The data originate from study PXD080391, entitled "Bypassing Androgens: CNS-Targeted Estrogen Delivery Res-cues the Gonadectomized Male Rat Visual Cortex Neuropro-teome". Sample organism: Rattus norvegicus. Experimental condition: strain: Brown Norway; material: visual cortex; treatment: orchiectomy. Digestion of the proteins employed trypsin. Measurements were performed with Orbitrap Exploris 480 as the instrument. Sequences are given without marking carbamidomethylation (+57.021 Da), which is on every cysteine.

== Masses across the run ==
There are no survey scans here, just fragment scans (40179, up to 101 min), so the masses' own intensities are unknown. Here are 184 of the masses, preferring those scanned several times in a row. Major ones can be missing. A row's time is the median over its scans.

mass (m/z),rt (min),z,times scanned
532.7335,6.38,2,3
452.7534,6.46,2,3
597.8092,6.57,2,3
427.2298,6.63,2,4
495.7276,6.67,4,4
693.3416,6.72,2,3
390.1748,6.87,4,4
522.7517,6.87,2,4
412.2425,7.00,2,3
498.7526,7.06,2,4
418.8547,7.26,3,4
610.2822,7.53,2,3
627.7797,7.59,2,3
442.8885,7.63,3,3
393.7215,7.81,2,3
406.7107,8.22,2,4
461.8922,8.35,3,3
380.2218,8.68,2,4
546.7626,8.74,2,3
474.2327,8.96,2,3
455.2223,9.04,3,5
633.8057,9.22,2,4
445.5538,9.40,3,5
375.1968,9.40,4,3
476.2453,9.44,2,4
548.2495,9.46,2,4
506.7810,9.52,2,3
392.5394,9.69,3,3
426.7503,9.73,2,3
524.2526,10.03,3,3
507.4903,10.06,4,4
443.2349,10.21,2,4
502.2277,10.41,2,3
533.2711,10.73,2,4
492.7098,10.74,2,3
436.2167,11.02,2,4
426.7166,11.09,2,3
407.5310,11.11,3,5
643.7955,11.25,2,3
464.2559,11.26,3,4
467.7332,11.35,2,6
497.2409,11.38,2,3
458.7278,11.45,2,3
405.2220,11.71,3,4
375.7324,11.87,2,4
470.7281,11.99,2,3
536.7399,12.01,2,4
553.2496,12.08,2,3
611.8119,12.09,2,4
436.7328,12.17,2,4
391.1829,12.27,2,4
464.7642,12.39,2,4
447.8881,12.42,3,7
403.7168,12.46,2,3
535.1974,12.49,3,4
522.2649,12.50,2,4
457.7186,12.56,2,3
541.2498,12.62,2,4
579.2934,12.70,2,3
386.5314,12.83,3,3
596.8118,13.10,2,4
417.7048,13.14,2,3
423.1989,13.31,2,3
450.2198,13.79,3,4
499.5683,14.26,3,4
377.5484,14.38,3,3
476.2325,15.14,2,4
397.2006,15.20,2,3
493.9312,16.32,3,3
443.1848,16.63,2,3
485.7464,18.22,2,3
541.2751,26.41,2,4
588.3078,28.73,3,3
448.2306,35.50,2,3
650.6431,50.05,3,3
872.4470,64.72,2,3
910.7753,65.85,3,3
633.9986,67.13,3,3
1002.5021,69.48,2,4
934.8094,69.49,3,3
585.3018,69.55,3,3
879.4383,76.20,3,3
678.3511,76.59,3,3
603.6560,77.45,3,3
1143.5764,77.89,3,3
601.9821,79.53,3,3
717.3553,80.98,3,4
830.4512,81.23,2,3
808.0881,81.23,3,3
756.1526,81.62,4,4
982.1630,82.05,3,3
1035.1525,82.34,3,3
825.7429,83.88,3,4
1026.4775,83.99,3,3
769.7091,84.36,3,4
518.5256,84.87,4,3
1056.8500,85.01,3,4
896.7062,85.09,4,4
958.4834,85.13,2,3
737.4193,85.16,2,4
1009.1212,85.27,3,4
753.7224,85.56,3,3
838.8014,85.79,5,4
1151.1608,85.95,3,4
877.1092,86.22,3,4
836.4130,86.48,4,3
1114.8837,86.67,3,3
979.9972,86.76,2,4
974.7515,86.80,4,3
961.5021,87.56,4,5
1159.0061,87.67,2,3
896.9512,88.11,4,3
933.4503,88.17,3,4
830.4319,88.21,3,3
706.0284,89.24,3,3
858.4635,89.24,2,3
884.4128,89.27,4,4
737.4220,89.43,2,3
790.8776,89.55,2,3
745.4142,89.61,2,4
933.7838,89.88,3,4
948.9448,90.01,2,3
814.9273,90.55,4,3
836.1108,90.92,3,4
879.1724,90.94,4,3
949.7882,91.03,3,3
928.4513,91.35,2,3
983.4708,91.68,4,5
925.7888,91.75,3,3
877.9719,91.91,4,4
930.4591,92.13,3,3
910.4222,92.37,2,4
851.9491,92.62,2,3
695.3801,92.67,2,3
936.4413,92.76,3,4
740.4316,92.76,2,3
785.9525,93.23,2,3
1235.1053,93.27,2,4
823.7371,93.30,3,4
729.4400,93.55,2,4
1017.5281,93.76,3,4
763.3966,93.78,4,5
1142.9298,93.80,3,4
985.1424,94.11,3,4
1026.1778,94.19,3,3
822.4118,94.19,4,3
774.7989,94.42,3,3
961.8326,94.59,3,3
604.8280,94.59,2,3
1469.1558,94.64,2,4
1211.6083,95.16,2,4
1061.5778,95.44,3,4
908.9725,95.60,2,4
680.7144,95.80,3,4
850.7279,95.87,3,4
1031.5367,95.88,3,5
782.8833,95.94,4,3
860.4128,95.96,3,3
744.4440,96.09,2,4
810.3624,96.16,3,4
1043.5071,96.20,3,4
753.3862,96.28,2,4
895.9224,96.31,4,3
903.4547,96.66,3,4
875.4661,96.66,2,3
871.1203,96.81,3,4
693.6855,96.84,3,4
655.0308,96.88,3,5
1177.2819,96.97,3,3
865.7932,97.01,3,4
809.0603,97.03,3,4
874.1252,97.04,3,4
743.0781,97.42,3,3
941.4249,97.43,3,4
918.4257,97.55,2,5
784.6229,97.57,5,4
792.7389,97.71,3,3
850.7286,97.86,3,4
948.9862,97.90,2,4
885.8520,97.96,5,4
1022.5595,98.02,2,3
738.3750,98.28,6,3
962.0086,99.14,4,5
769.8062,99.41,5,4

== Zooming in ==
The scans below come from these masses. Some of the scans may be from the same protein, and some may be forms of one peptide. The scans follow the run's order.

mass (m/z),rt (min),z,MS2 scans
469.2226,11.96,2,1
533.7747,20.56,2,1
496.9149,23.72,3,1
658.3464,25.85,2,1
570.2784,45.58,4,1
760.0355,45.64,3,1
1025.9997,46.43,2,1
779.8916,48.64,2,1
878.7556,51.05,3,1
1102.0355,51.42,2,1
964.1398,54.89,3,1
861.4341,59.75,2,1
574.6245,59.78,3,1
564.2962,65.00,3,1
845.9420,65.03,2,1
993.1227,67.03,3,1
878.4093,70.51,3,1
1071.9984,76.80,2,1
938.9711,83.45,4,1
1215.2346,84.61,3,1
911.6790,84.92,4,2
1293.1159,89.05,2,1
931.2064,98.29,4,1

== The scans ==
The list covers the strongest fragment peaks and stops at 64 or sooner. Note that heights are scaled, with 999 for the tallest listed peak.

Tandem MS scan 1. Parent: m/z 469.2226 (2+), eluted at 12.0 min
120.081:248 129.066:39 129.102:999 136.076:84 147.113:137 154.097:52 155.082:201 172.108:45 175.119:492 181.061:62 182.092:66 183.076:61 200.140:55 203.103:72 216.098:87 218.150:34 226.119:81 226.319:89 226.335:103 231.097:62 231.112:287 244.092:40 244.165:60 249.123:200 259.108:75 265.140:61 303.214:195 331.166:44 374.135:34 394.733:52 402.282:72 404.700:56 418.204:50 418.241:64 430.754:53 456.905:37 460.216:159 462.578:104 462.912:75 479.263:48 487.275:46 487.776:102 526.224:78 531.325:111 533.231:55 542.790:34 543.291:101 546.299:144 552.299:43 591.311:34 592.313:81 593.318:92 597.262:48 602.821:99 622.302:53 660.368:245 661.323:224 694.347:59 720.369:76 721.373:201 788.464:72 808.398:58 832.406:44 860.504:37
Ion assignments:
ion	m/z
y1 +K	147.113
y2 +R	303.214
y3 +D	418.241
y4 +Q	546.299
y5 +D	661.323
y5^2	331.166
y6 +F	808.398
y6^2	404.700
y1-H2O	129.102
y4-NH3^2	265.140
b2-H2O	259.108
b3-H2O	374.135
a2	249.123
prec-H2O^2	460.216
F immonium	120.081
Peptide matches:
1) EFDQDRK (secure, 99%)
Likely interfering peptide: QATENAKEEVKR, 3+, precursor 468.25. Ions: y1 175.119, y3 402.282, y4 531.325, y5 660.368, y6 788.464

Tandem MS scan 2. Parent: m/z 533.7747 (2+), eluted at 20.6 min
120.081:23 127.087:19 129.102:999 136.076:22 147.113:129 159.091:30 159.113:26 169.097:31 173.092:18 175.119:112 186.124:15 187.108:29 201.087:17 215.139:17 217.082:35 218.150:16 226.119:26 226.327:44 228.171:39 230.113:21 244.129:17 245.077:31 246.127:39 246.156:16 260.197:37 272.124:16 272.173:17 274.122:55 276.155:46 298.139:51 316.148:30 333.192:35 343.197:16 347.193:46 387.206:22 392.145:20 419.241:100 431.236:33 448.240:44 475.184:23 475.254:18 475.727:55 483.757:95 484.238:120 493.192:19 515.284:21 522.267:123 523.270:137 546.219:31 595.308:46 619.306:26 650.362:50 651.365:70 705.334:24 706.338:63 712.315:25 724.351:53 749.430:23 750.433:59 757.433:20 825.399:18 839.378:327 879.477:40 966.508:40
Ion assignments:
ion	m/z
y1 +K	147.113
y2 +E	276.155
y3 +A	347.193
y4 +T	448.240
y5 +F	595.308
y6 +E	724.351
y7 +D	839.378
y8^2 +K	484.238
b2 +VK	228.171
b3 +D	343.197
b5 +EF	619.306
y1-H2O	129.102
y6-H2O	706.338
y8-NH3^2	475.727
internal DEF	392.145
internal DEFT	493.192
F immonium	120.081
Peptide matches:
1) VKDEFTAEK (secure, 99%)
Likely interfering peptide: VSEVKPSYR, 2+, precursor 532.79. Ions: y1 175.119, b2 187.108, b3 316.148, y4 522.267, y5 650.362, y6 749.430

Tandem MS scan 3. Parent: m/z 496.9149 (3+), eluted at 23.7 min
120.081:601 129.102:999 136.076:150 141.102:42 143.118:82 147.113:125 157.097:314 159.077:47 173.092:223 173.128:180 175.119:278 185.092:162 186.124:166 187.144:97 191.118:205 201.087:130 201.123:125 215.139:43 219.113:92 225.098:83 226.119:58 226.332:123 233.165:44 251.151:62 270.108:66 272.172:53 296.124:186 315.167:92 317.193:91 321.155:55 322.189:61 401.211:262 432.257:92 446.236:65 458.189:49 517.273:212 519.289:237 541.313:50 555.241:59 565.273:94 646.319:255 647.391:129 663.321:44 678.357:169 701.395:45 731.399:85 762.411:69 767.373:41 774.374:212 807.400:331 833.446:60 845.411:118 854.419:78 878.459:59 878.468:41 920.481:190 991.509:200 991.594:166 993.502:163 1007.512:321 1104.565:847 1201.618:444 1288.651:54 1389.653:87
Ion assignments:
ion	m/z
y1 +R	175.119
y4 +GLS	432.257
y5 +S	519.289
y7 +DK	762.411
y8 +A	833.446
y9 +S	920.481
y10 +S	1007.512
y11 +P	1104.565
y12 +P	1201.618
y12^3	401.211
y13 +S	1288.651
b2 +EA	201.087
b3-H2O	270.108
a2	173.092
internal ADK	315.167
internal PSSAD	458.189
internal PPSSAD	555.241
Peptide matches:
1) EASPPSSADKSGLSR (secure, 99%)
Likely interfering peptide: FAQEAEAAR, 2+, precursor 496.74. Ions: b2 219.113, y3 317.193, y4 446.236, y5 517.273, y6 646.319, y7 774.374, y8 845.411

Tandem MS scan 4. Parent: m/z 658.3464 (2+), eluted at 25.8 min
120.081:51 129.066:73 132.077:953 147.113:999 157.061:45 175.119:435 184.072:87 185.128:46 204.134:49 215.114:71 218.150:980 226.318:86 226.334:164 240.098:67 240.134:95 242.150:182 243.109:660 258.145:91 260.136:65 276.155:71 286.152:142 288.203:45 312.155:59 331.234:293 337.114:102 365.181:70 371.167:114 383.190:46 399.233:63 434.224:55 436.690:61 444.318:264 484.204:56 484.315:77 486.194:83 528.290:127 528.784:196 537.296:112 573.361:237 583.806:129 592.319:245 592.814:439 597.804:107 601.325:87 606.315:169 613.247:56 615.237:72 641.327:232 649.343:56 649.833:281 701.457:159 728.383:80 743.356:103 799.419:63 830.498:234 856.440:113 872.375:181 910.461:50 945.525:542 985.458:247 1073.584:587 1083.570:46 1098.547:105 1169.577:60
Ion assignments:
ion	m/z
y1 +K	147.113
y2 +A	218.150
y3 +L	331.234
y4 +L	444.318
y5 +E	573.361
y6 +K	701.457
y7 +E	830.498
y8 +D	945.525
y9 +Q	1073.584
y9^2	537.296
y10^2 +Q	601.325
b2 +NQ	243.109
b3 +Q	371.167
b4 +D	486.194
b5 +E	615.237
b7 +KE	872.375
b7^2	436.690
b8 +L	985.458
b9 +L	1098.547
b10 +A	1169.577
y9-H2O^2	528.290
y9-NH3^2	528.784
y10-H2O^2	592.319
y10-NH3^2	592.814
a2	215.114
prec-H2O^2	649.343
prec-NH3^2	649.833
internal LA	185.128
internal EK-H2O	240.134
internal EK	258.145
internal KELL	484.315
Peptide matches:
1) NQQDEKELLAK (secure, 99%)

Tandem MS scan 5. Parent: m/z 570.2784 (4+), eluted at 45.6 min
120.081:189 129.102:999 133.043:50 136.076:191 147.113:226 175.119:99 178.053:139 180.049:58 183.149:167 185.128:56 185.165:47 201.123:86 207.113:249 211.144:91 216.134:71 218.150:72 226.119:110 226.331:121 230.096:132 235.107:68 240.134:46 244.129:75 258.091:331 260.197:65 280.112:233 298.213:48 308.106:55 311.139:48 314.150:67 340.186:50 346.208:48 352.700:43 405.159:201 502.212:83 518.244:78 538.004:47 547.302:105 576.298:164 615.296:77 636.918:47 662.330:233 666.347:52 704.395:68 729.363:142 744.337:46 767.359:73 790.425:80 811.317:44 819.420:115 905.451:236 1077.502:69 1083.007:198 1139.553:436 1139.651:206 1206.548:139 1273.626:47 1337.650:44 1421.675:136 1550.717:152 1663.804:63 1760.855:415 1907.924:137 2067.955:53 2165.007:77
Ion assignments:
ion	m/z
y1 +K	147.113
y2 +A	218.150
y3 +Q	346.208
y5 +TE	576.298
y6 +K	704.395
y6^2	352.700
y7 +D	819.420
y9 +EE	1077.502
y10 +E	1206.548
y12 +SK	1421.675
y13 +E	1550.717
y14 +I	1663.804
y15 +P	1760.855
y16 +F	1907.924
y17 +C	2067.955
y18 +P	2165.007
y18^2	1083.007
b2 +IP	211.144
b4 +CF	518.244
b5 +P	615.296
y1-H2O	129.102
y2-NH3	201.123
a2	183.149
prec^2	1139.553
internal PIE	340.186
internal PCF	405.159
internal PCFP	502.212
internal PCFPIE	744.337
F immonium	120.081
C(cam) immonium	133.043
Peptide matches:
1) IPCFPIESKEEEDKTEQAK (secure, 99%)

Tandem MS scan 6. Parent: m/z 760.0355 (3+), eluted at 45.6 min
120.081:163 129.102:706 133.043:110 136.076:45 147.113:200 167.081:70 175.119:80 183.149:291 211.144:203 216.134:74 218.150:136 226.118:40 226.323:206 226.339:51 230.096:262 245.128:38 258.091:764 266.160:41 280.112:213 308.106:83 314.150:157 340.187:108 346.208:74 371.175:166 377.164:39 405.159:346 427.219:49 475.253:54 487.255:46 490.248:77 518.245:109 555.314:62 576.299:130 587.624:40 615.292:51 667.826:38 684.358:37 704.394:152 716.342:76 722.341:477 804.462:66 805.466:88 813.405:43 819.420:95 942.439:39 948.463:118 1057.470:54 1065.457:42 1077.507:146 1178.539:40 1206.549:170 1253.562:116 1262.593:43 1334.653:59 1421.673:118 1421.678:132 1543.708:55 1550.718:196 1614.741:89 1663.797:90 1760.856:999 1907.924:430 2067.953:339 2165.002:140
Same neutral mass as scan 5, in a different charge state and at about the same time. The peaks in common include that scan's y10, y12, y13, y14, y15, y16, y17 and y18.
Ion assignments:
ion	m/z
y1 +K	147.113
y2 +A	218.150
y3 +Q	346.208
y4 +E	475.253
y5 +T	576.299
y6 +K	704.394
y7 +D	819.420
y8 +E	948.463
y9 +E	1077.507
y10 +E	1206.549
y11 +K	1334.653
y11^2	667.826
y12 +S	1421.673
y13 +E	1550.718
y14 +I	1663.797
y15 +P	1760.856
y16 +F	1907.924
y17 +C	2067.953
y18 +P	2165.002
y18^3	722.341
b2 +IP	211.144
b3 +C	371.175
b4 +F	518.245
b5 +P	615.292
y1-H2O	129.102
a2	183.149
a4	490.248
internal SK	216.134
internal PC-CO	230.096
internal FP	245.128
internal PC	258.091
internal CF-CO	280.112
internal CF	308.106
internal PIE	340.187
internal PCF	405.159
internal PIES	427.219
internal FPIE	487.255
internal PIESK	555.314
internal PIESKE	684.358
F immonium	120.081
C(cam) immonium	133.043
Peptide matches:
1) IPCFPIESKEEEDKTEQAK (secure, 99%)

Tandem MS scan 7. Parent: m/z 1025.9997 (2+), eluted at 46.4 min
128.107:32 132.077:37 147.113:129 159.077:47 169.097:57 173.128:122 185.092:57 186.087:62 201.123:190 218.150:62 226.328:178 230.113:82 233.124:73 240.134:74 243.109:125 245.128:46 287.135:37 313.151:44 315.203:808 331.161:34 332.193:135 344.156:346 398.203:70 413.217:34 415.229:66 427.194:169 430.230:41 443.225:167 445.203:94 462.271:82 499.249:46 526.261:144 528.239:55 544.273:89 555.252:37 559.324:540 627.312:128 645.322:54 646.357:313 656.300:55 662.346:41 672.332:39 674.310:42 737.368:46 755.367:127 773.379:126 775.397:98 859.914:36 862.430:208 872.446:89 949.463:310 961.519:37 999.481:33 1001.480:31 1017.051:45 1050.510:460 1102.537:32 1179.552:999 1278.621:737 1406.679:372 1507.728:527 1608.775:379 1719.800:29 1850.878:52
Ion assignments:
ion	m/z
y1 +K	147.113
y2 +A	218.150
y3 +P	315.203
y4 +F	462.271
y5 +P	559.324
y6 +S	646.357
y7 +E	775.397
y8 +S	862.430
y9 +S	949.463
y10 +T	1050.510
y11 +E	1179.552
y12 +V	1278.621
y13 +Q	1406.679
y14 +T	1507.728
y15 +T	1608.775
y18 +GGQ	1850.878
b2 +VT	201.123
b5 +GGQ	443.225
b6 +T	544.273
b7 +T	645.322
b8 +Q	773.379
b9 +V	872.446
b11 +ET	1102.537
y16-H2O^2	859.914
b3-H2O	240.134
b6-H2O	526.261
b7-H2O	627.312
b8-H2O	755.367
a2	173.128
a5	415.229
internal TG	159.077
internal PA	169.097
internal SP	185.092
internal GQ	186.087
internal QT	230.113
internal GGQ	243.109
internal PF	245.128
internal GQT	287.135
internal QTT-H2O	313.151
internal QTT	331.161
internal TGGQ	344.156
internal PFPA	413.217
internal TTQV	430.230
Peptide matches:
1) VTGGQTTQVETSSESPFPAK (secure, 99%)

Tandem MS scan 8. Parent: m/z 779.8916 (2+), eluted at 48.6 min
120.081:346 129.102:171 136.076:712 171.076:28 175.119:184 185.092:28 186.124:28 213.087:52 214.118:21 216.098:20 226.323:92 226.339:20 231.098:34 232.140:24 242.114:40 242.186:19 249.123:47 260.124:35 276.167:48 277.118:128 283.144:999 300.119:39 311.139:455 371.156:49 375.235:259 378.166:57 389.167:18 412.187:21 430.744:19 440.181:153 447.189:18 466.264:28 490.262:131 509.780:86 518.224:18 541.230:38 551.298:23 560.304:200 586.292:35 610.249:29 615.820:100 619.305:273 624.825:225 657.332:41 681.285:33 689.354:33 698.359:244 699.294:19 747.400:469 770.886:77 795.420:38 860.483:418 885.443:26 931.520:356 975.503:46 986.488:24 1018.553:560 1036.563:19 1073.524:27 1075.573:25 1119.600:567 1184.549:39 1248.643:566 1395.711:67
Ion assignments:
ion	m/z
y1 +R	175.119
y2 +T	276.167
y3 +V	375.235
y4 +D	490.262
y5 +E	619.305
y6 +K	747.400
y7 +L	860.483
y7^2	430.744
y8 +A	931.520
y8^2	466.264
y9 +S	1018.553
y9^2	509.780
y10 +T	1119.600
y10^2	560.304
y11 +E	1248.643
y11^2	624.825
y12 +F	1395.711
y12^2	698.359
b2 +YF	311.139
b3 +E	440.181
b4 +T	541.230
b6 +SA	699.294
b10	1184.549
y10-H2O^2	551.298
y11-H2O^2	615.820
y12-H2O^2	689.354
b5-H2O	610.249
b6-H2O	681.285
a2	283.144
a3	412.187
prec-H2O^2	770.886
internal ET-H2O	213.087
internal ET	231.098
internal TSA-H2O	242.114
internal LK	242.186
internal FE-CO	249.123
internal TSA	260.124
internal FE	277.118
internal FET	378.166
internal ETSA	389.167
F immonium	120.081
Y immonium	136.076
Peptide matches:
1) YFETSALKEDVTR (secure, 99%)

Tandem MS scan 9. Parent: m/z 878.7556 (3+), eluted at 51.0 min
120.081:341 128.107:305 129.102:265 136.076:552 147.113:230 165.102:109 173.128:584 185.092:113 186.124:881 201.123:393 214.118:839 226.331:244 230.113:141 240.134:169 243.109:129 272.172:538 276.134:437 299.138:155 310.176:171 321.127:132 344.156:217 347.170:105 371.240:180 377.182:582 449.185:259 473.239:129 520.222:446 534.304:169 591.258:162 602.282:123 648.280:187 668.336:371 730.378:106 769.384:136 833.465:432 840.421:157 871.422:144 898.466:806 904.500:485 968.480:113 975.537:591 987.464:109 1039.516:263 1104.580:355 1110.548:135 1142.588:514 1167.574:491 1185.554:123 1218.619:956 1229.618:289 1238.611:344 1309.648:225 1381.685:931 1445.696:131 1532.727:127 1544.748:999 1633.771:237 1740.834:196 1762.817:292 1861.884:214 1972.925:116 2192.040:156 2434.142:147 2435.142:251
Against scan 7, the neutral mass is about 583.26 Da heavier. The peaks in common include scan 7's b2 and y1. Shifted by that mass: that scan's y3 to 898.466 (y7 here), y5 to 1142.588 (y9 here), y6 to 1229.618 (y10 here), y8 to 1445.696 (y12 here), y9 to 1532.727 (y13 here).
Ion assignments:
ion	m/z
y1 +K	147.113
y2 +Y	310.176
y3 +Y	473.239
y4 +E	602.282
y5 +K	730.378
y7 +PA	898.466
y9 +PF	1142.588
y10 +S	1229.618
y12 +SE	1445.696
y13 +S	1532.727
y14 +T	1633.771
y15 +E	1762.817
y16 +V	1861.884
y19 +TTQ	2192.040
y22 +GGQ	2434.142
b2 +VT	201.123
y1-H2O	129.102
y17-NH3	1972.925
b3-H2O	240.134
a2	173.128
internal GGQ	243.109
internal TGGQ	344.156
F immonium	120.081
Y immonium	136.076
y22+i	2435.142
Peptide matches:
1) VTGGQTTQVETSSESPFPAKEYYK (secure, 99%)

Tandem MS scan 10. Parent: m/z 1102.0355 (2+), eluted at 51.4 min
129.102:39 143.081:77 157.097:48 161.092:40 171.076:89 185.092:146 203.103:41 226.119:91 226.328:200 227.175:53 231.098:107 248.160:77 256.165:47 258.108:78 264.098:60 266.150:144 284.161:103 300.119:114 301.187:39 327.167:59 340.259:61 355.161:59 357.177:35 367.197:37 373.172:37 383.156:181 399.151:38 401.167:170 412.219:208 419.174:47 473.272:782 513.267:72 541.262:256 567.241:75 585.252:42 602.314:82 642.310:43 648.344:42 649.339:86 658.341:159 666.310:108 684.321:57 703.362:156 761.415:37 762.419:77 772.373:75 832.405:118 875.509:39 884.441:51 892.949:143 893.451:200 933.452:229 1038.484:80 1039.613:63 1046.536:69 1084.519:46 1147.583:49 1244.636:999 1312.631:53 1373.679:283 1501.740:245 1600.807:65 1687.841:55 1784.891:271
Ion assignments:
ion	m/z
y2 +TK	248.160
y4 +PQ	473.272
y5 +E	602.314
y6 +T	703.362
y7 +E	832.405
y8 +T	933.452
y9 +L	1046.536
y10 +T	1147.583
y11 +P	1244.636
y12 +E	1373.679
y13 +Q	1501.740
y14 +V	1600.807
y15 +S	1687.841
y16 +P	1784.891
y16^2	892.949
b2 +ET	231.098
b4 +ST	419.174
y1-H2O	129.102
y16-NH3^2	884.441
b3-H2O	300.119
b4-H2O	401.167
b6-H2O	585.252
b7-H2O	684.321
a2	203.103
internal PS-CO	157.097
internal PS	185.092
internal PQ	226.119
internal QE	258.108
internal PSV-H2O	266.150
internal PSV	284.161
internal PQT	327.167
internal QEP	355.161
internal VQE	357.177
internal STPS	373.172
internal PSVQ	412.219
internal PSVQE	541.262
y16^2+i	893.451
Peptide matches:
1) ETSTPSVQEPTLTETEPQTK (secure, 99%)

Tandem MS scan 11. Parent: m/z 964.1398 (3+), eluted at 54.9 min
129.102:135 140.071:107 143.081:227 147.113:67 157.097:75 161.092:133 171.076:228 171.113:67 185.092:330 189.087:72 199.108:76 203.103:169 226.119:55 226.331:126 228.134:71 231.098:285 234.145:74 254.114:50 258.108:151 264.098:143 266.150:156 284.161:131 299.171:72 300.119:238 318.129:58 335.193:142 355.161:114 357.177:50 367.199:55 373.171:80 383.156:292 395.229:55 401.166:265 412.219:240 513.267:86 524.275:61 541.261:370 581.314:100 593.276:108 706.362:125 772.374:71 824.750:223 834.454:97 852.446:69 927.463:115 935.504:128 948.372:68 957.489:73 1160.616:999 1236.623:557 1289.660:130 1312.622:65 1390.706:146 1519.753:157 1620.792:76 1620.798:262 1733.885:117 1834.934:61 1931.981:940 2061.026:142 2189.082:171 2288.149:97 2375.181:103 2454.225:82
Relative to scan 10, this peptide measures about 687.34 Da heavier. The peaks in common include scan 10's b2. Moved by the same mass: scan 10's y2 to 935.504 (y8 here), y4 to 1160.616 (y10 here), y5 to 1289.660 (y11 here), y6 to 1390.706 (y12 here), y7 to 1519.753 (y13 here).
Ion assignments:
ion	m/z
y1 +K	147.113
y2 +S	234.145
y3 +T	335.193
y5 +EE	593.276
y6 +L	706.362
y7 +K	834.454
y8 +T	935.504
y10 +PQ	1160.616
y11 +E	1289.660
y12 +T	1390.706
y13 +E	1519.753
y14 +T	1620.798
y15 +L	1733.885
y16 +T	1834.934
y17 +P	1931.981
y18 +E	2061.026
y19 +Q	2189.082
y20 +V	2288.149
y21 +S	2375.181
y22^2 +P	1236.623
b2 +ET	231.098
b3 +S	318.129
y1-H2O	129.102
y17-H2O^2	957.489
y22-H2O	2454.225
b3-H2O	300.119
b4-H2O	401.166
a2	203.103
internal PS-CO	157.097
internal TS-CO	161.092
internal TS-H2O	171.076
internal TP-CO	171.113
internal PS	185.092
internal TS	189.087
internal TP	199.108
internal PQ	226.119
internal VQ	228.134
internal QE	258.108
internal PSV-H2O	266.150
internal PSV	284.161
internal QEP	355.161
internal VQE	357.177
internal STPS	373.171
internal PSVQ	412.219
internal PSVQE	541.261
Peptide matches:
1) ETSTPSVQEPTLTETEPQTKLEETSK (secure, 99%)

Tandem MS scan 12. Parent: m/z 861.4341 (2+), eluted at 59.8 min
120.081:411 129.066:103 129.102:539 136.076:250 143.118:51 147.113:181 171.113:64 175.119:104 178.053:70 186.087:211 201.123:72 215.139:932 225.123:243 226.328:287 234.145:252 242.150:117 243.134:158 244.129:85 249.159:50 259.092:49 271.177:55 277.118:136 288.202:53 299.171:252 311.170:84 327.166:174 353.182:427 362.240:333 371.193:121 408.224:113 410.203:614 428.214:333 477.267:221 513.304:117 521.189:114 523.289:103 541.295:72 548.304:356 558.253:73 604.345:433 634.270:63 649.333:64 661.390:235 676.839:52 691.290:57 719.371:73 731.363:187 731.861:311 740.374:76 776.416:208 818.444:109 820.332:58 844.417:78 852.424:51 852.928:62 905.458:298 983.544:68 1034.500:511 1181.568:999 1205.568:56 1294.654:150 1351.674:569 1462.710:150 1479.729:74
Ion assignments:
ion	m/z
y1 +K	147.113
y2 +S	234.145
y3 +K	362.240
y4 +D	477.267
y5 +A	548.304
y6 +I	661.390
y7 +D	776.416
y8 +E	905.458
y9 +E	1034.500
y10 +F	1181.568
y11 +L	1294.654
y12 +G	1351.674
y13 +Q	1479.729
y13^2	740.374
b2 +EI	243.134
b3 +Q	371.193
b4 +G	428.214
b5 +L	541.295
y1-H2O	129.102
y13-NH3	1462.710
y13-H2O^2	731.363
y13-NH3^2	731.861
b2-H2O	225.123
b3-H2O	353.182
b4-H2O	410.203
b5-H2O	523.289
a2	215.139
a5	513.304
prec-H2O^2	852.424
prec-NH3^2	852.928
internal GL-CO	143.118
internal GL	171.113
internal QG	186.087
internal IQ	242.150
internal DK	244.129
internal EE	259.092
internal FE	277.118
internal IQG	299.171
internal FEED	521.189
F immonium	120.081
Peptide matches:
1) EIQGLFEEDIADKSK (secure, 99%)

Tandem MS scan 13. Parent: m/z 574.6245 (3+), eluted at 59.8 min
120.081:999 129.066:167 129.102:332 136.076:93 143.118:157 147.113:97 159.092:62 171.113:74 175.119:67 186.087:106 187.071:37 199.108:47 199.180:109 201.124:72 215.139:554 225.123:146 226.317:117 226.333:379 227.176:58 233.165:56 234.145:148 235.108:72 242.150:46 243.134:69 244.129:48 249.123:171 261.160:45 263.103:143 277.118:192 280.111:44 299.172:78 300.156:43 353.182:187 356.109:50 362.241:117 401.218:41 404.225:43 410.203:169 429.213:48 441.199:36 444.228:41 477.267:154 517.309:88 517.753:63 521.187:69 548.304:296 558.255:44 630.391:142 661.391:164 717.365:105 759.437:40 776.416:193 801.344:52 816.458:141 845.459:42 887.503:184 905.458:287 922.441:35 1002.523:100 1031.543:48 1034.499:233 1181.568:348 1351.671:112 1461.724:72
The same neutral mass as scan 12, in a different charge state and at about the same time. Shared peaks include scan 12's y4, y5, y6, y7, y8, y9, y10 and y12.
Ion assignments:
ion	m/z
y1 +K	147.113
y2 +S	234.145
y3 +K	362.241
y4 +D	477.267
y5 +A	548.304
y6 +I	661.391
y7 +D	776.416
y8 +E	905.458
y9 +E	1034.499
y9^2	517.753
y10 +F	1181.568
y12 +GL	1351.671
b2 +EI	243.134
y1-H2O	129.102
y8-H2O^2	444.228
y13-H2O	1461.724
b2-H2O	225.123
b3-H2O	353.182
b4-H2O	410.203
a2	215.139
internal GL-CO	143.118
internal GL	171.113
internal QG	186.087
internal AD	187.071
internal LF-CO	233.165
internal IQ	242.150
internal DK	244.129
internal FE-CO	249.123
internal LF	261.160
internal FE	277.118
internal IQG	299.172
internal DIA	300.156
internal FEED	521.187
F immonium	120.081
Peptide matches:
1) EIQGLFEEDIADKSK (secure, 99%)
Likely interfering peptide: FDAGELITQR, 2+, precursor 575.30. Ions: y1 175.119, b2 263.103, y3 404.225, y4 517.309, y5 630.391, y6 759.437, y7 816.458, y9 1002.523

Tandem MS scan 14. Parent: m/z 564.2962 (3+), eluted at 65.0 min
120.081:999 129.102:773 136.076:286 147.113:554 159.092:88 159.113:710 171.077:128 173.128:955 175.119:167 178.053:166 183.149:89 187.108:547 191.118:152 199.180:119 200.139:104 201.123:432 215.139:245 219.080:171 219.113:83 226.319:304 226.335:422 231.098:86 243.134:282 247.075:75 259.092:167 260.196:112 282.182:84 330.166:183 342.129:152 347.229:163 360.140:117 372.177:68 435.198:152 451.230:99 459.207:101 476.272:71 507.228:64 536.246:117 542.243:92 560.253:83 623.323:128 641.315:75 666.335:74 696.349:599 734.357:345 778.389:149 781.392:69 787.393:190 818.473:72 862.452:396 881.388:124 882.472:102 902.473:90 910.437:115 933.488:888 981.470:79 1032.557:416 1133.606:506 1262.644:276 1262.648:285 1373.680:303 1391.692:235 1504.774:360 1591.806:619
Ion assignments:
ion	m/z
y1 +K	147.113
y2 +L	260.196
y3 +S	347.229
y4 +E	476.272
y6 +EE	734.357
y7 +K	862.452
y8 +A	933.488
y9 +V	1032.557
y10 +T	1133.606
y11 +E	1262.648
y12 +E	1391.692
y12^2	696.349
y13 +I	1504.774
y14 +S	1591.806
b2 +VS	187.108
y1-H2O	129.102
y12-H2O	1373.680
b3-H2O	282.182
b6-H2O	641.315
a2	159.113
internal SI-CO	173.128
internal AK	200.139
internal SI	201.123
internal IE-CO	215.139
internal ET	231.098
internal IE	243.134
internal EE	259.092
internal SIE	330.166
internal EET-H2O	342.129
internal EET	360.140
internal IEE	372.177
internal SIEE	459.207
Peptide matches:
1) VSIEETVAKEEESLK (secure, 99%)

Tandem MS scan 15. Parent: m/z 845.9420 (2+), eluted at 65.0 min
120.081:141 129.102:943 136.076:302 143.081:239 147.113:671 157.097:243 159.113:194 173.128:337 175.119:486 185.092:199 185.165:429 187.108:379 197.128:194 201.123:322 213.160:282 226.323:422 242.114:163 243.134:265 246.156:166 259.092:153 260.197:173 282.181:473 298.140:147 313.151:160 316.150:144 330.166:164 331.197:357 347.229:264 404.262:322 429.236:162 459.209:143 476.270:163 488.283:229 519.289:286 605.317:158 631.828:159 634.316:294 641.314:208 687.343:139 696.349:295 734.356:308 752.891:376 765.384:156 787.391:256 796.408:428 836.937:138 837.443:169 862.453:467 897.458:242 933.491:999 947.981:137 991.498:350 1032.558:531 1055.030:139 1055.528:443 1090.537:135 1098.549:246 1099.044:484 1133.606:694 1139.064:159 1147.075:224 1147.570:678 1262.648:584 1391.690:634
The same neutral mass as scan 14, at another charge and at about the same time. Shared peaks include scan 14's y6, y7, y8, y9, y10, y11, y12 and y12^2.
Ion assignments:
ion	m/z
y1 +K	147.113
y2 +L	260.197
y3 +S	347.229
y4 +E	476.270
y5 +E	605.317
y6 +E	734.356
y7 +K	862.453
y8 +A	933.491
y9 +V	1032.558
y10 +T	1133.606
y11 +E	1262.648
y11^2	631.828
y12 +E	1391.690
y12^2	696.349
y13^2 +I	752.891
y14^2 +S	796.408
b2 +VS	187.108
b4 +IE	429.236
y1-H2O	129.102
y12-H2O^2	687.343
b3-H2O	282.181
b6-H2O	641.314
a2	159.113
prec-H2O^2	836.937
internal SI-CO	173.128
internal SI	201.123
internal IE	243.134
internal EE	259.092
internal SIE	330.166
internal SIEE	459.209
prec-H2O^2+i	837.443
Peptide matches:
1) VSIEETVAKEEESLK (secure, 99%)

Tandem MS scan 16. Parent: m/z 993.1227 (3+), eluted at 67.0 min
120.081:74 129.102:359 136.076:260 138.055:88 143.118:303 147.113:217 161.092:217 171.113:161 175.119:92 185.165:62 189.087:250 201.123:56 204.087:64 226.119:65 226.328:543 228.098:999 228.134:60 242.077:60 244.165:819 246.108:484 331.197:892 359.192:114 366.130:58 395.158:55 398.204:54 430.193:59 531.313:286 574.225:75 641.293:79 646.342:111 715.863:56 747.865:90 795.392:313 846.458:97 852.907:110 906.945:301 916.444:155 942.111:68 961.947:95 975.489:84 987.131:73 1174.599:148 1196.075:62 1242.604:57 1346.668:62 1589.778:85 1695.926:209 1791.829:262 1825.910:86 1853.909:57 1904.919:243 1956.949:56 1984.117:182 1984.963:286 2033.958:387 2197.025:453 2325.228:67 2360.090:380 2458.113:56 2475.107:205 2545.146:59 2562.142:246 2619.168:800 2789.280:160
Ion assignments:
ion	m/z
y1 +K	147.113
y2 +P	244.165
y3 +S	331.197
y5 +TV	531.313
y6 +D	646.342
y8 +SL	846.458
y11 +AQE	1174.599
y15	1589.778
y15^2	795.392
y16^2 +D	852.907
y17 +S	1791.829
y18 +L	1904.919
y19 +E	2033.958
y20 +Y	2197.025
y21 +Y	2360.090
y22 +D	2475.107
y23 +S	2562.142
y24 +G	2619.168
y26 +GL	2789.280
b2 +ST	189.087
b3 +G	246.108
b4 +L	359.192
y1-H2O	129.102
b3-H2O	228.098
b5-H2O	398.204
a2	161.092
internal GL-CO	143.118
internal GL	171.113
internal LS	201.123
internal GLG	228.134
internal SDY	366.130
Y immonium	136.076
Peptide matches:
1) STGLGSDYYELSDSRGN[Deamidated]AQESLDTVSPK (probable, 95%)

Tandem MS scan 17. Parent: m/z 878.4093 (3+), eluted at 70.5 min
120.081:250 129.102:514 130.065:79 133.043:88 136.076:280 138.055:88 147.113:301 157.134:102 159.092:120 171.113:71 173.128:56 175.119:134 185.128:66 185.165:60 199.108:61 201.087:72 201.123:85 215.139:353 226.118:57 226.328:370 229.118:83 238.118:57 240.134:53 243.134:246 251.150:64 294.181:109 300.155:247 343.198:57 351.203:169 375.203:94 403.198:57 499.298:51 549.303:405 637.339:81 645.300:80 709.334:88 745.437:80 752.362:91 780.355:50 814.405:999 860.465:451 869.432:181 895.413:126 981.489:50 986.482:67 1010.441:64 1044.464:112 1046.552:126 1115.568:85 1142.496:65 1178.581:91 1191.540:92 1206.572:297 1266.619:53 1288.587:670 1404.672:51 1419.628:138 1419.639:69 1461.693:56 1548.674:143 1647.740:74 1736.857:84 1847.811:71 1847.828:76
Ion assignments:
ion	m/z
y1 +K	147.113
y6	637.339
y7 +D	752.362
y9 +YE	1044.464
y10 +F	1191.540
y11 +P	1288.587
y12 +M	1419.628
y13 +E	1548.674
y14 +V	1647.740
y16 +AE	1847.811
b2 +LE	243.134
b3 +G	300.155
b11	986.482
y1-H2O	129.102
a2	215.139
internal ATVA	343.198
internal PFYEDK	780.355
F immonium	120.081
Y immonium	136.076
Peptide matches:
1) LEGAGSATVAEVEMPFYEDKSGMSK (secure, 99%)

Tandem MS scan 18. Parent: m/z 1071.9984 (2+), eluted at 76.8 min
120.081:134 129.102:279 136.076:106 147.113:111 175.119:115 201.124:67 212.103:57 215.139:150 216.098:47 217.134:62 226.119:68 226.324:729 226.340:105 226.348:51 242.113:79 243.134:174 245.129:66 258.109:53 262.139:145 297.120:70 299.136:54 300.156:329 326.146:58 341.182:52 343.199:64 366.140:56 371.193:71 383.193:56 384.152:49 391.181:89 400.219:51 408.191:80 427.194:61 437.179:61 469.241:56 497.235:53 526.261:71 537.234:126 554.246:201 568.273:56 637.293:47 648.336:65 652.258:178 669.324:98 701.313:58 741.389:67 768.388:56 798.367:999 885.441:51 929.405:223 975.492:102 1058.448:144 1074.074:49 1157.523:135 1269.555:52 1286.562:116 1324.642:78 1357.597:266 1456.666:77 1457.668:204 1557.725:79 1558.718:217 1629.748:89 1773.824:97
Compared with scan 17, the neutral mass is about 490.22 Da lighter. Shared peaks include scan 17's b2, b3 and y1. Shifted by that mass: scan 17's y7 to 262.139 (y2 here), y9 to 554.246 (y4 here), y10 to 701.313 (y5 here), y11 to 798.367 (y6 here), y12 to 929.405 (y7 here).
Ion assignments:
ion	m/z
y1 +K	147.113
y2 +D	262.139
y3 +E	391.181
y4 +Y	554.246
y5 +F	701.313
y6 +P	798.367
y7 +M	929.405
y8 +E	1058.448
y9 +V	1157.523
y10 +E	1286.562
y11 +A	1357.597
y12 +V	1456.666
y13 +T	1557.725
b2 +LE	243.134
b3 +G	300.156
b4 +A	371.193
y1-H2O	129.102
b6-H2O	497.235
b7-H2O	568.273
b8-H2O	669.324
b9-H2O	768.388
a2	215.139
a4	343.199
internal TV	201.124
internal AGS	216.098
internal PF-CO	217.134
internal PF	245.129
internal EGA	258.109
internal PFY	408.191
internal PFYE	537.234
internal PFYED	652.258
F immonium	120.081
Y immonium	136.076
Peptide matches:
1) LEGAGSATVAEVEMPFYEDK (secure, 99%)

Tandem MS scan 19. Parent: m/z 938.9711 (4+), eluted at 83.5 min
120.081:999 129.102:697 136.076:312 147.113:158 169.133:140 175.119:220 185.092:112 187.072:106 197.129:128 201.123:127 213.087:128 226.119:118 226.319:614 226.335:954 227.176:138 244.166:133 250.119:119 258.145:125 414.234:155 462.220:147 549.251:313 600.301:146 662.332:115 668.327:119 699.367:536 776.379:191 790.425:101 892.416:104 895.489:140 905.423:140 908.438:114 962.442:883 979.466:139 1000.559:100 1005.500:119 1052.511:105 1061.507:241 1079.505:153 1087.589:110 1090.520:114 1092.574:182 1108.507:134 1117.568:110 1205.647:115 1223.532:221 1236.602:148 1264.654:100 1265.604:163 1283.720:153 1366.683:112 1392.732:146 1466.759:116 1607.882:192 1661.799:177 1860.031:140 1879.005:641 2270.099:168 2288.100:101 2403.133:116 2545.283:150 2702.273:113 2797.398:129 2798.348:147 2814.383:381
Ion assignments:
ion	m/z
y1 +K	147.113
y4 +GEE	462.220
y5 +S	549.251
y6 +I	662.332
y7 +N	776.379
y8 +E	905.423
y9 +G	962.442
y10 +V	1061.507
y12 +GF	1265.604
y16	1661.799
y22	2270.099
b2 +AD	187.072
b4 +KV	414.234
b6 +AD	600.301
b7 +V	699.367
b9 +PV	895.489
b26	2545.283
y1-H2O	129.102
y2-H2O	258.145
b14-H2O	1366.683
F immonium	120.081
Peptide matches:
1) ADKVADVPVSEATTVLGDVHSPAVEGFVGENISGEEK (probable, 90%)

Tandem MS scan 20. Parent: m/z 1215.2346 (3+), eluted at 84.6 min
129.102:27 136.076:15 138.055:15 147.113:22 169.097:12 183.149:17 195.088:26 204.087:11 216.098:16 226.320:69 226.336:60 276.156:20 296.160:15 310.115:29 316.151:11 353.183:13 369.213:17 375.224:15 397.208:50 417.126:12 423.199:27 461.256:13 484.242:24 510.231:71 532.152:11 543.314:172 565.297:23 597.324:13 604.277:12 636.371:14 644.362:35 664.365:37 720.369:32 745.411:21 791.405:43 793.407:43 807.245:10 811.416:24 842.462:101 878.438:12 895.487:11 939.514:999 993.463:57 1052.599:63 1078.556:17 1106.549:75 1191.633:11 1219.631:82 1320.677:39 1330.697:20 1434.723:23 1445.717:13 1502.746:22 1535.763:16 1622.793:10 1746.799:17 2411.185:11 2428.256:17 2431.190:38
Ion assignments:
ion	m/z
y1 +K	147.113
y2 +E	276.156
y3 +V	375.224
y5 +PA	543.314
y6 +T	644.362
y7 +T	745.411
y8 +P	842.462
y9 +P	939.514
y10 +L	1052.599
y12 +DY	1330.697
y13 +D	1445.717
y14 +G	1502.746
y16 +DE	1746.799
b2 +GH	195.088
b3 +D	310.115
b4 +L	423.199
b5 +S	510.231
b7 +PL	720.369
b8 +A	791.405
b9 +S	878.438
b10 +D	993.463
b11 +I	1106.549
b12 +L	1219.631
b13 +T	1320.677
b14 +N	1434.723
b15 +T	1535.763
b16 +S	1622.793
y1-H2O	129.102
y9-H2O^2	461.256
a11	1078.556
a12	1191.633
internal PA	169.097
internal TN	216.098
internal PPT	296.160
internal DLS	316.151
internal SPLA	369.213
internal PPTT	397.208
internal DEGD	417.126
internal PLASD	484.242
internal PPTTPA	565.297
internal PLASDI	597.324
Y immonium	136.076
Peptide matches:
1) GHDLSPLASDILTNTSGSMDEGDDYLPPTTPAVEK (secure, 99%)

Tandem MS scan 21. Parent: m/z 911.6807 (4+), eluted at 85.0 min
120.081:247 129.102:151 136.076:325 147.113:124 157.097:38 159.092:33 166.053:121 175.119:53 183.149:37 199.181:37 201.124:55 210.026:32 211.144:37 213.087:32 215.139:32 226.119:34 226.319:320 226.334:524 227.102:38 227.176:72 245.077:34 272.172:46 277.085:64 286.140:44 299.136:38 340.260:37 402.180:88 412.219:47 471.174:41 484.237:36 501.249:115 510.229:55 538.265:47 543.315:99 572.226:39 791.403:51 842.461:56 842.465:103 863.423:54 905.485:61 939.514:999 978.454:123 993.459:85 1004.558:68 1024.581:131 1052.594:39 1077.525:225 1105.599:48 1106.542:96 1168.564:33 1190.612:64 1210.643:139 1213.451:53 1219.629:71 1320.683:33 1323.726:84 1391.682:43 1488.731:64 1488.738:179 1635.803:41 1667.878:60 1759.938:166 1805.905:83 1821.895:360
Same neutral mass as scan 20, in a different charge state and at about the same time. Shared peaks include scan 20's b11, b12, b13, y1, y5, y8, y9 and y10.
Ion assignments:
ion	m/z
y1 +K	147.113
y5	543.315
y8 +PTT	842.461
y9 +P	939.514
y10 +L	1052.594
b5	510.229
b8 +PLA	791.403
b10 +SD	993.459
b11 +I	1106.542
b12 +L	1219.629
b13 +T	1320.683
y1-H2O	129.102
internal PLASD	484.237
Y immonium	136.076
Peptide matches:
1) GHDLSPLASDILTNTSGSMDEGDDYLPPTTPAVEK (probable, 90%)

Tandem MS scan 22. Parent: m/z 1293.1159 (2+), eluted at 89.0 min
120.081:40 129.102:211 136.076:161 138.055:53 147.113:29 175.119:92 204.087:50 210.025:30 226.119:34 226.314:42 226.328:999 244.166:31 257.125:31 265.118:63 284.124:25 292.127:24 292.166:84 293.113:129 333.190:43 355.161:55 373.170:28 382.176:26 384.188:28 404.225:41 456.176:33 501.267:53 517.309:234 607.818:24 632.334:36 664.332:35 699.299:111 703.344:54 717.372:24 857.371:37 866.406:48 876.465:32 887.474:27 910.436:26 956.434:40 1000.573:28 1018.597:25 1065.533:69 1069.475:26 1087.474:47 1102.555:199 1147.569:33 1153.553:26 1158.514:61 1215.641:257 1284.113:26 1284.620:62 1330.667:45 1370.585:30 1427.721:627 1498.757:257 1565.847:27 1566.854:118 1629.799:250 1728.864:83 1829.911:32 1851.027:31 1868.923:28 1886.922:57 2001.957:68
Ion assignments:
ion	m/z
y1 +R	175.119
y3 +GT	333.190
y4 +A	404.225
y5 +L	517.309
y6 +D	632.334
y8 +ML	876.465
y10 +PE	1102.555
y11 +L	1215.641
y12 +D	1330.667
y13 +P	1427.721
y14 +A	1498.757
y15 +M	1629.799
y16 +V	1728.864
y17 +T	1829.911
y18 +G	1886.922
y19 +N[Deamidated]	2001.957
y20^2 +K	1065.533
b2 +EY	293.113
b3 +Y	456.176
b5 +KN[Deamidated]	699.299
b7 +GT	857.371
b8 +V	956.434
b9 +M	1087.474
b10 +A	1158.514
b12 +PD	1370.585
y18-H2O	1868.923
b9-H2O	1069.475
a2	265.118
prec-H2O^2	1284.113
internal APD	284.124
internal YK	292.166
internal N[Deamidated]GTV	373.170
Y immonium	136.076
prec-H2O^2+i	1284.620
Peptide matches:
1) EYYKN[Deamidated]GTVMAPDLPEMLDLAGTR (secure, 99%)

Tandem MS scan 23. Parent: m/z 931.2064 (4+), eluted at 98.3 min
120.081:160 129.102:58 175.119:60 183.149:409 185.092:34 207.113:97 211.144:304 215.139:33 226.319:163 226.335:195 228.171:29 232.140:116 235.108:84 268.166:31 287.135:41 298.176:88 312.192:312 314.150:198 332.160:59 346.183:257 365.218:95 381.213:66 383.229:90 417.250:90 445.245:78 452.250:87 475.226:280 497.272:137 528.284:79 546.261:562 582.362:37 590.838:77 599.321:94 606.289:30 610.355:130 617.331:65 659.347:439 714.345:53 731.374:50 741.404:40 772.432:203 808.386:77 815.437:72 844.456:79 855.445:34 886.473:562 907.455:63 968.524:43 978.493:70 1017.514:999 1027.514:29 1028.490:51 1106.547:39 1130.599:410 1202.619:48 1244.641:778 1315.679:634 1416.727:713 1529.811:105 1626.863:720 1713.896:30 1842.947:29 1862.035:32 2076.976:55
Ion assignments:
ion	m/z
y8	808.386
y9 +V	907.455
y10 +A	978.493
y11 +Q	1106.547
b18	2076.976
y1-H2O	129.102
F immonium	120.081
Peptide matches:
1) EDQKGEEQTIEALKQDSFPISLEQAVTDAAMATK (uncertain, 60%)
Likely interfering peptide: FSPLTANLMNLLAENGR, 2+, precursor 930.98. Ions: y1 175.119, y2 232.140, b2 235.108, b3 332.160, y3 346.183, b4 445.245, y4 475.226, y5 546.261, b6 617.331, y6 659.347, b7 731.374, y7 772.432, b8 844.456, y8 886.473, y9 1017.514, y10 1130.599, b11 1202.619, y11 1244.641, y12 1315.679, y13 1416.727, y14 1529.811, y15 1626.863, y16 1713.896

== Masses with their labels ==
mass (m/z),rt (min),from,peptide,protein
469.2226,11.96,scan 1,EFDQDRK,Map2
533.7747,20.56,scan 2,VKDEFTAEK,Map2
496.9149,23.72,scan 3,EASPPSSADKSGLSR,Map2
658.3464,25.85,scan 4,NQQDEKELLAK,Map2
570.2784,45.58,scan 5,IPCFPIESKEEEDKTEQAK,Map2
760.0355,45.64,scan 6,IPCFPIESKEEEDKTEQAK,Map2
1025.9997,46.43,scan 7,VTGGQTTQVETSSESPFPAK,Map2
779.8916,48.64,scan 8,YFETSALKEDVTR,Map2
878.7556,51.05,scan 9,VTGGQTTQVETSSESPFPAKEYYK,Map2
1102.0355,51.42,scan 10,ETSTPSVQEPTLTETEPQTK,Map2
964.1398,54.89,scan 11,ETSTPSVQEPTLTETEPQTKLEETSK,Map2
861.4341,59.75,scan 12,EIQGLFEEDIADKSK,Map2
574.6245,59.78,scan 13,EIQGLFEEDIADKSK,Map2
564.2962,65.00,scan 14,VSIEETVAKEEESLK,Map2
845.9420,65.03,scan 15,VSIEETVAKEEESLK,Map2
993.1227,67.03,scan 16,STGLGSDYYELSDSRGN[Deamidated]AQESLDTVSPK,Map2
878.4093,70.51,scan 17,LEGAGSATVAEVEMPFYEDKSGMSK,Map2
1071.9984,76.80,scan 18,LEGAGSATVAEVEMPFYEDK,Map2
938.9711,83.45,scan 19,ADKVADVPVSEATTVLGDVHSPAVEGFVGENISGEEK,Map2
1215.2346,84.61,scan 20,GHDLSPLASDILTNTSGSMDEGDDYLPPTTPAVEK,Map2
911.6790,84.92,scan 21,GHDLSPLASDILTNTSGSMDEGDDYLPPTTPAVEK,Map2
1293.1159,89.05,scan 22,EYYKN[Deamidated]GTVMAPDLPEMLDLAGTR,Map2
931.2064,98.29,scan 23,EDQKGEEQTIEALKQDSFPISLEQAVTDAAMATK (uncertain),"Map2 (or a close relative), if the peptide is right"

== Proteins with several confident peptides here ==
- Scans 1, 2, 3, 4, 5, 6, 7, 8, 9, 10, 11, 12, 13, 14, 15, 16, 17, 18, 19, 20, 21 and 22: 18 peptides of Microtubule-associated protein 2 (Map2, P15146). These scans cover residues 377-413, 422-462, 532-623, 724-820 and 928-958 of its 1861 residues. Scan 23 may belong here too.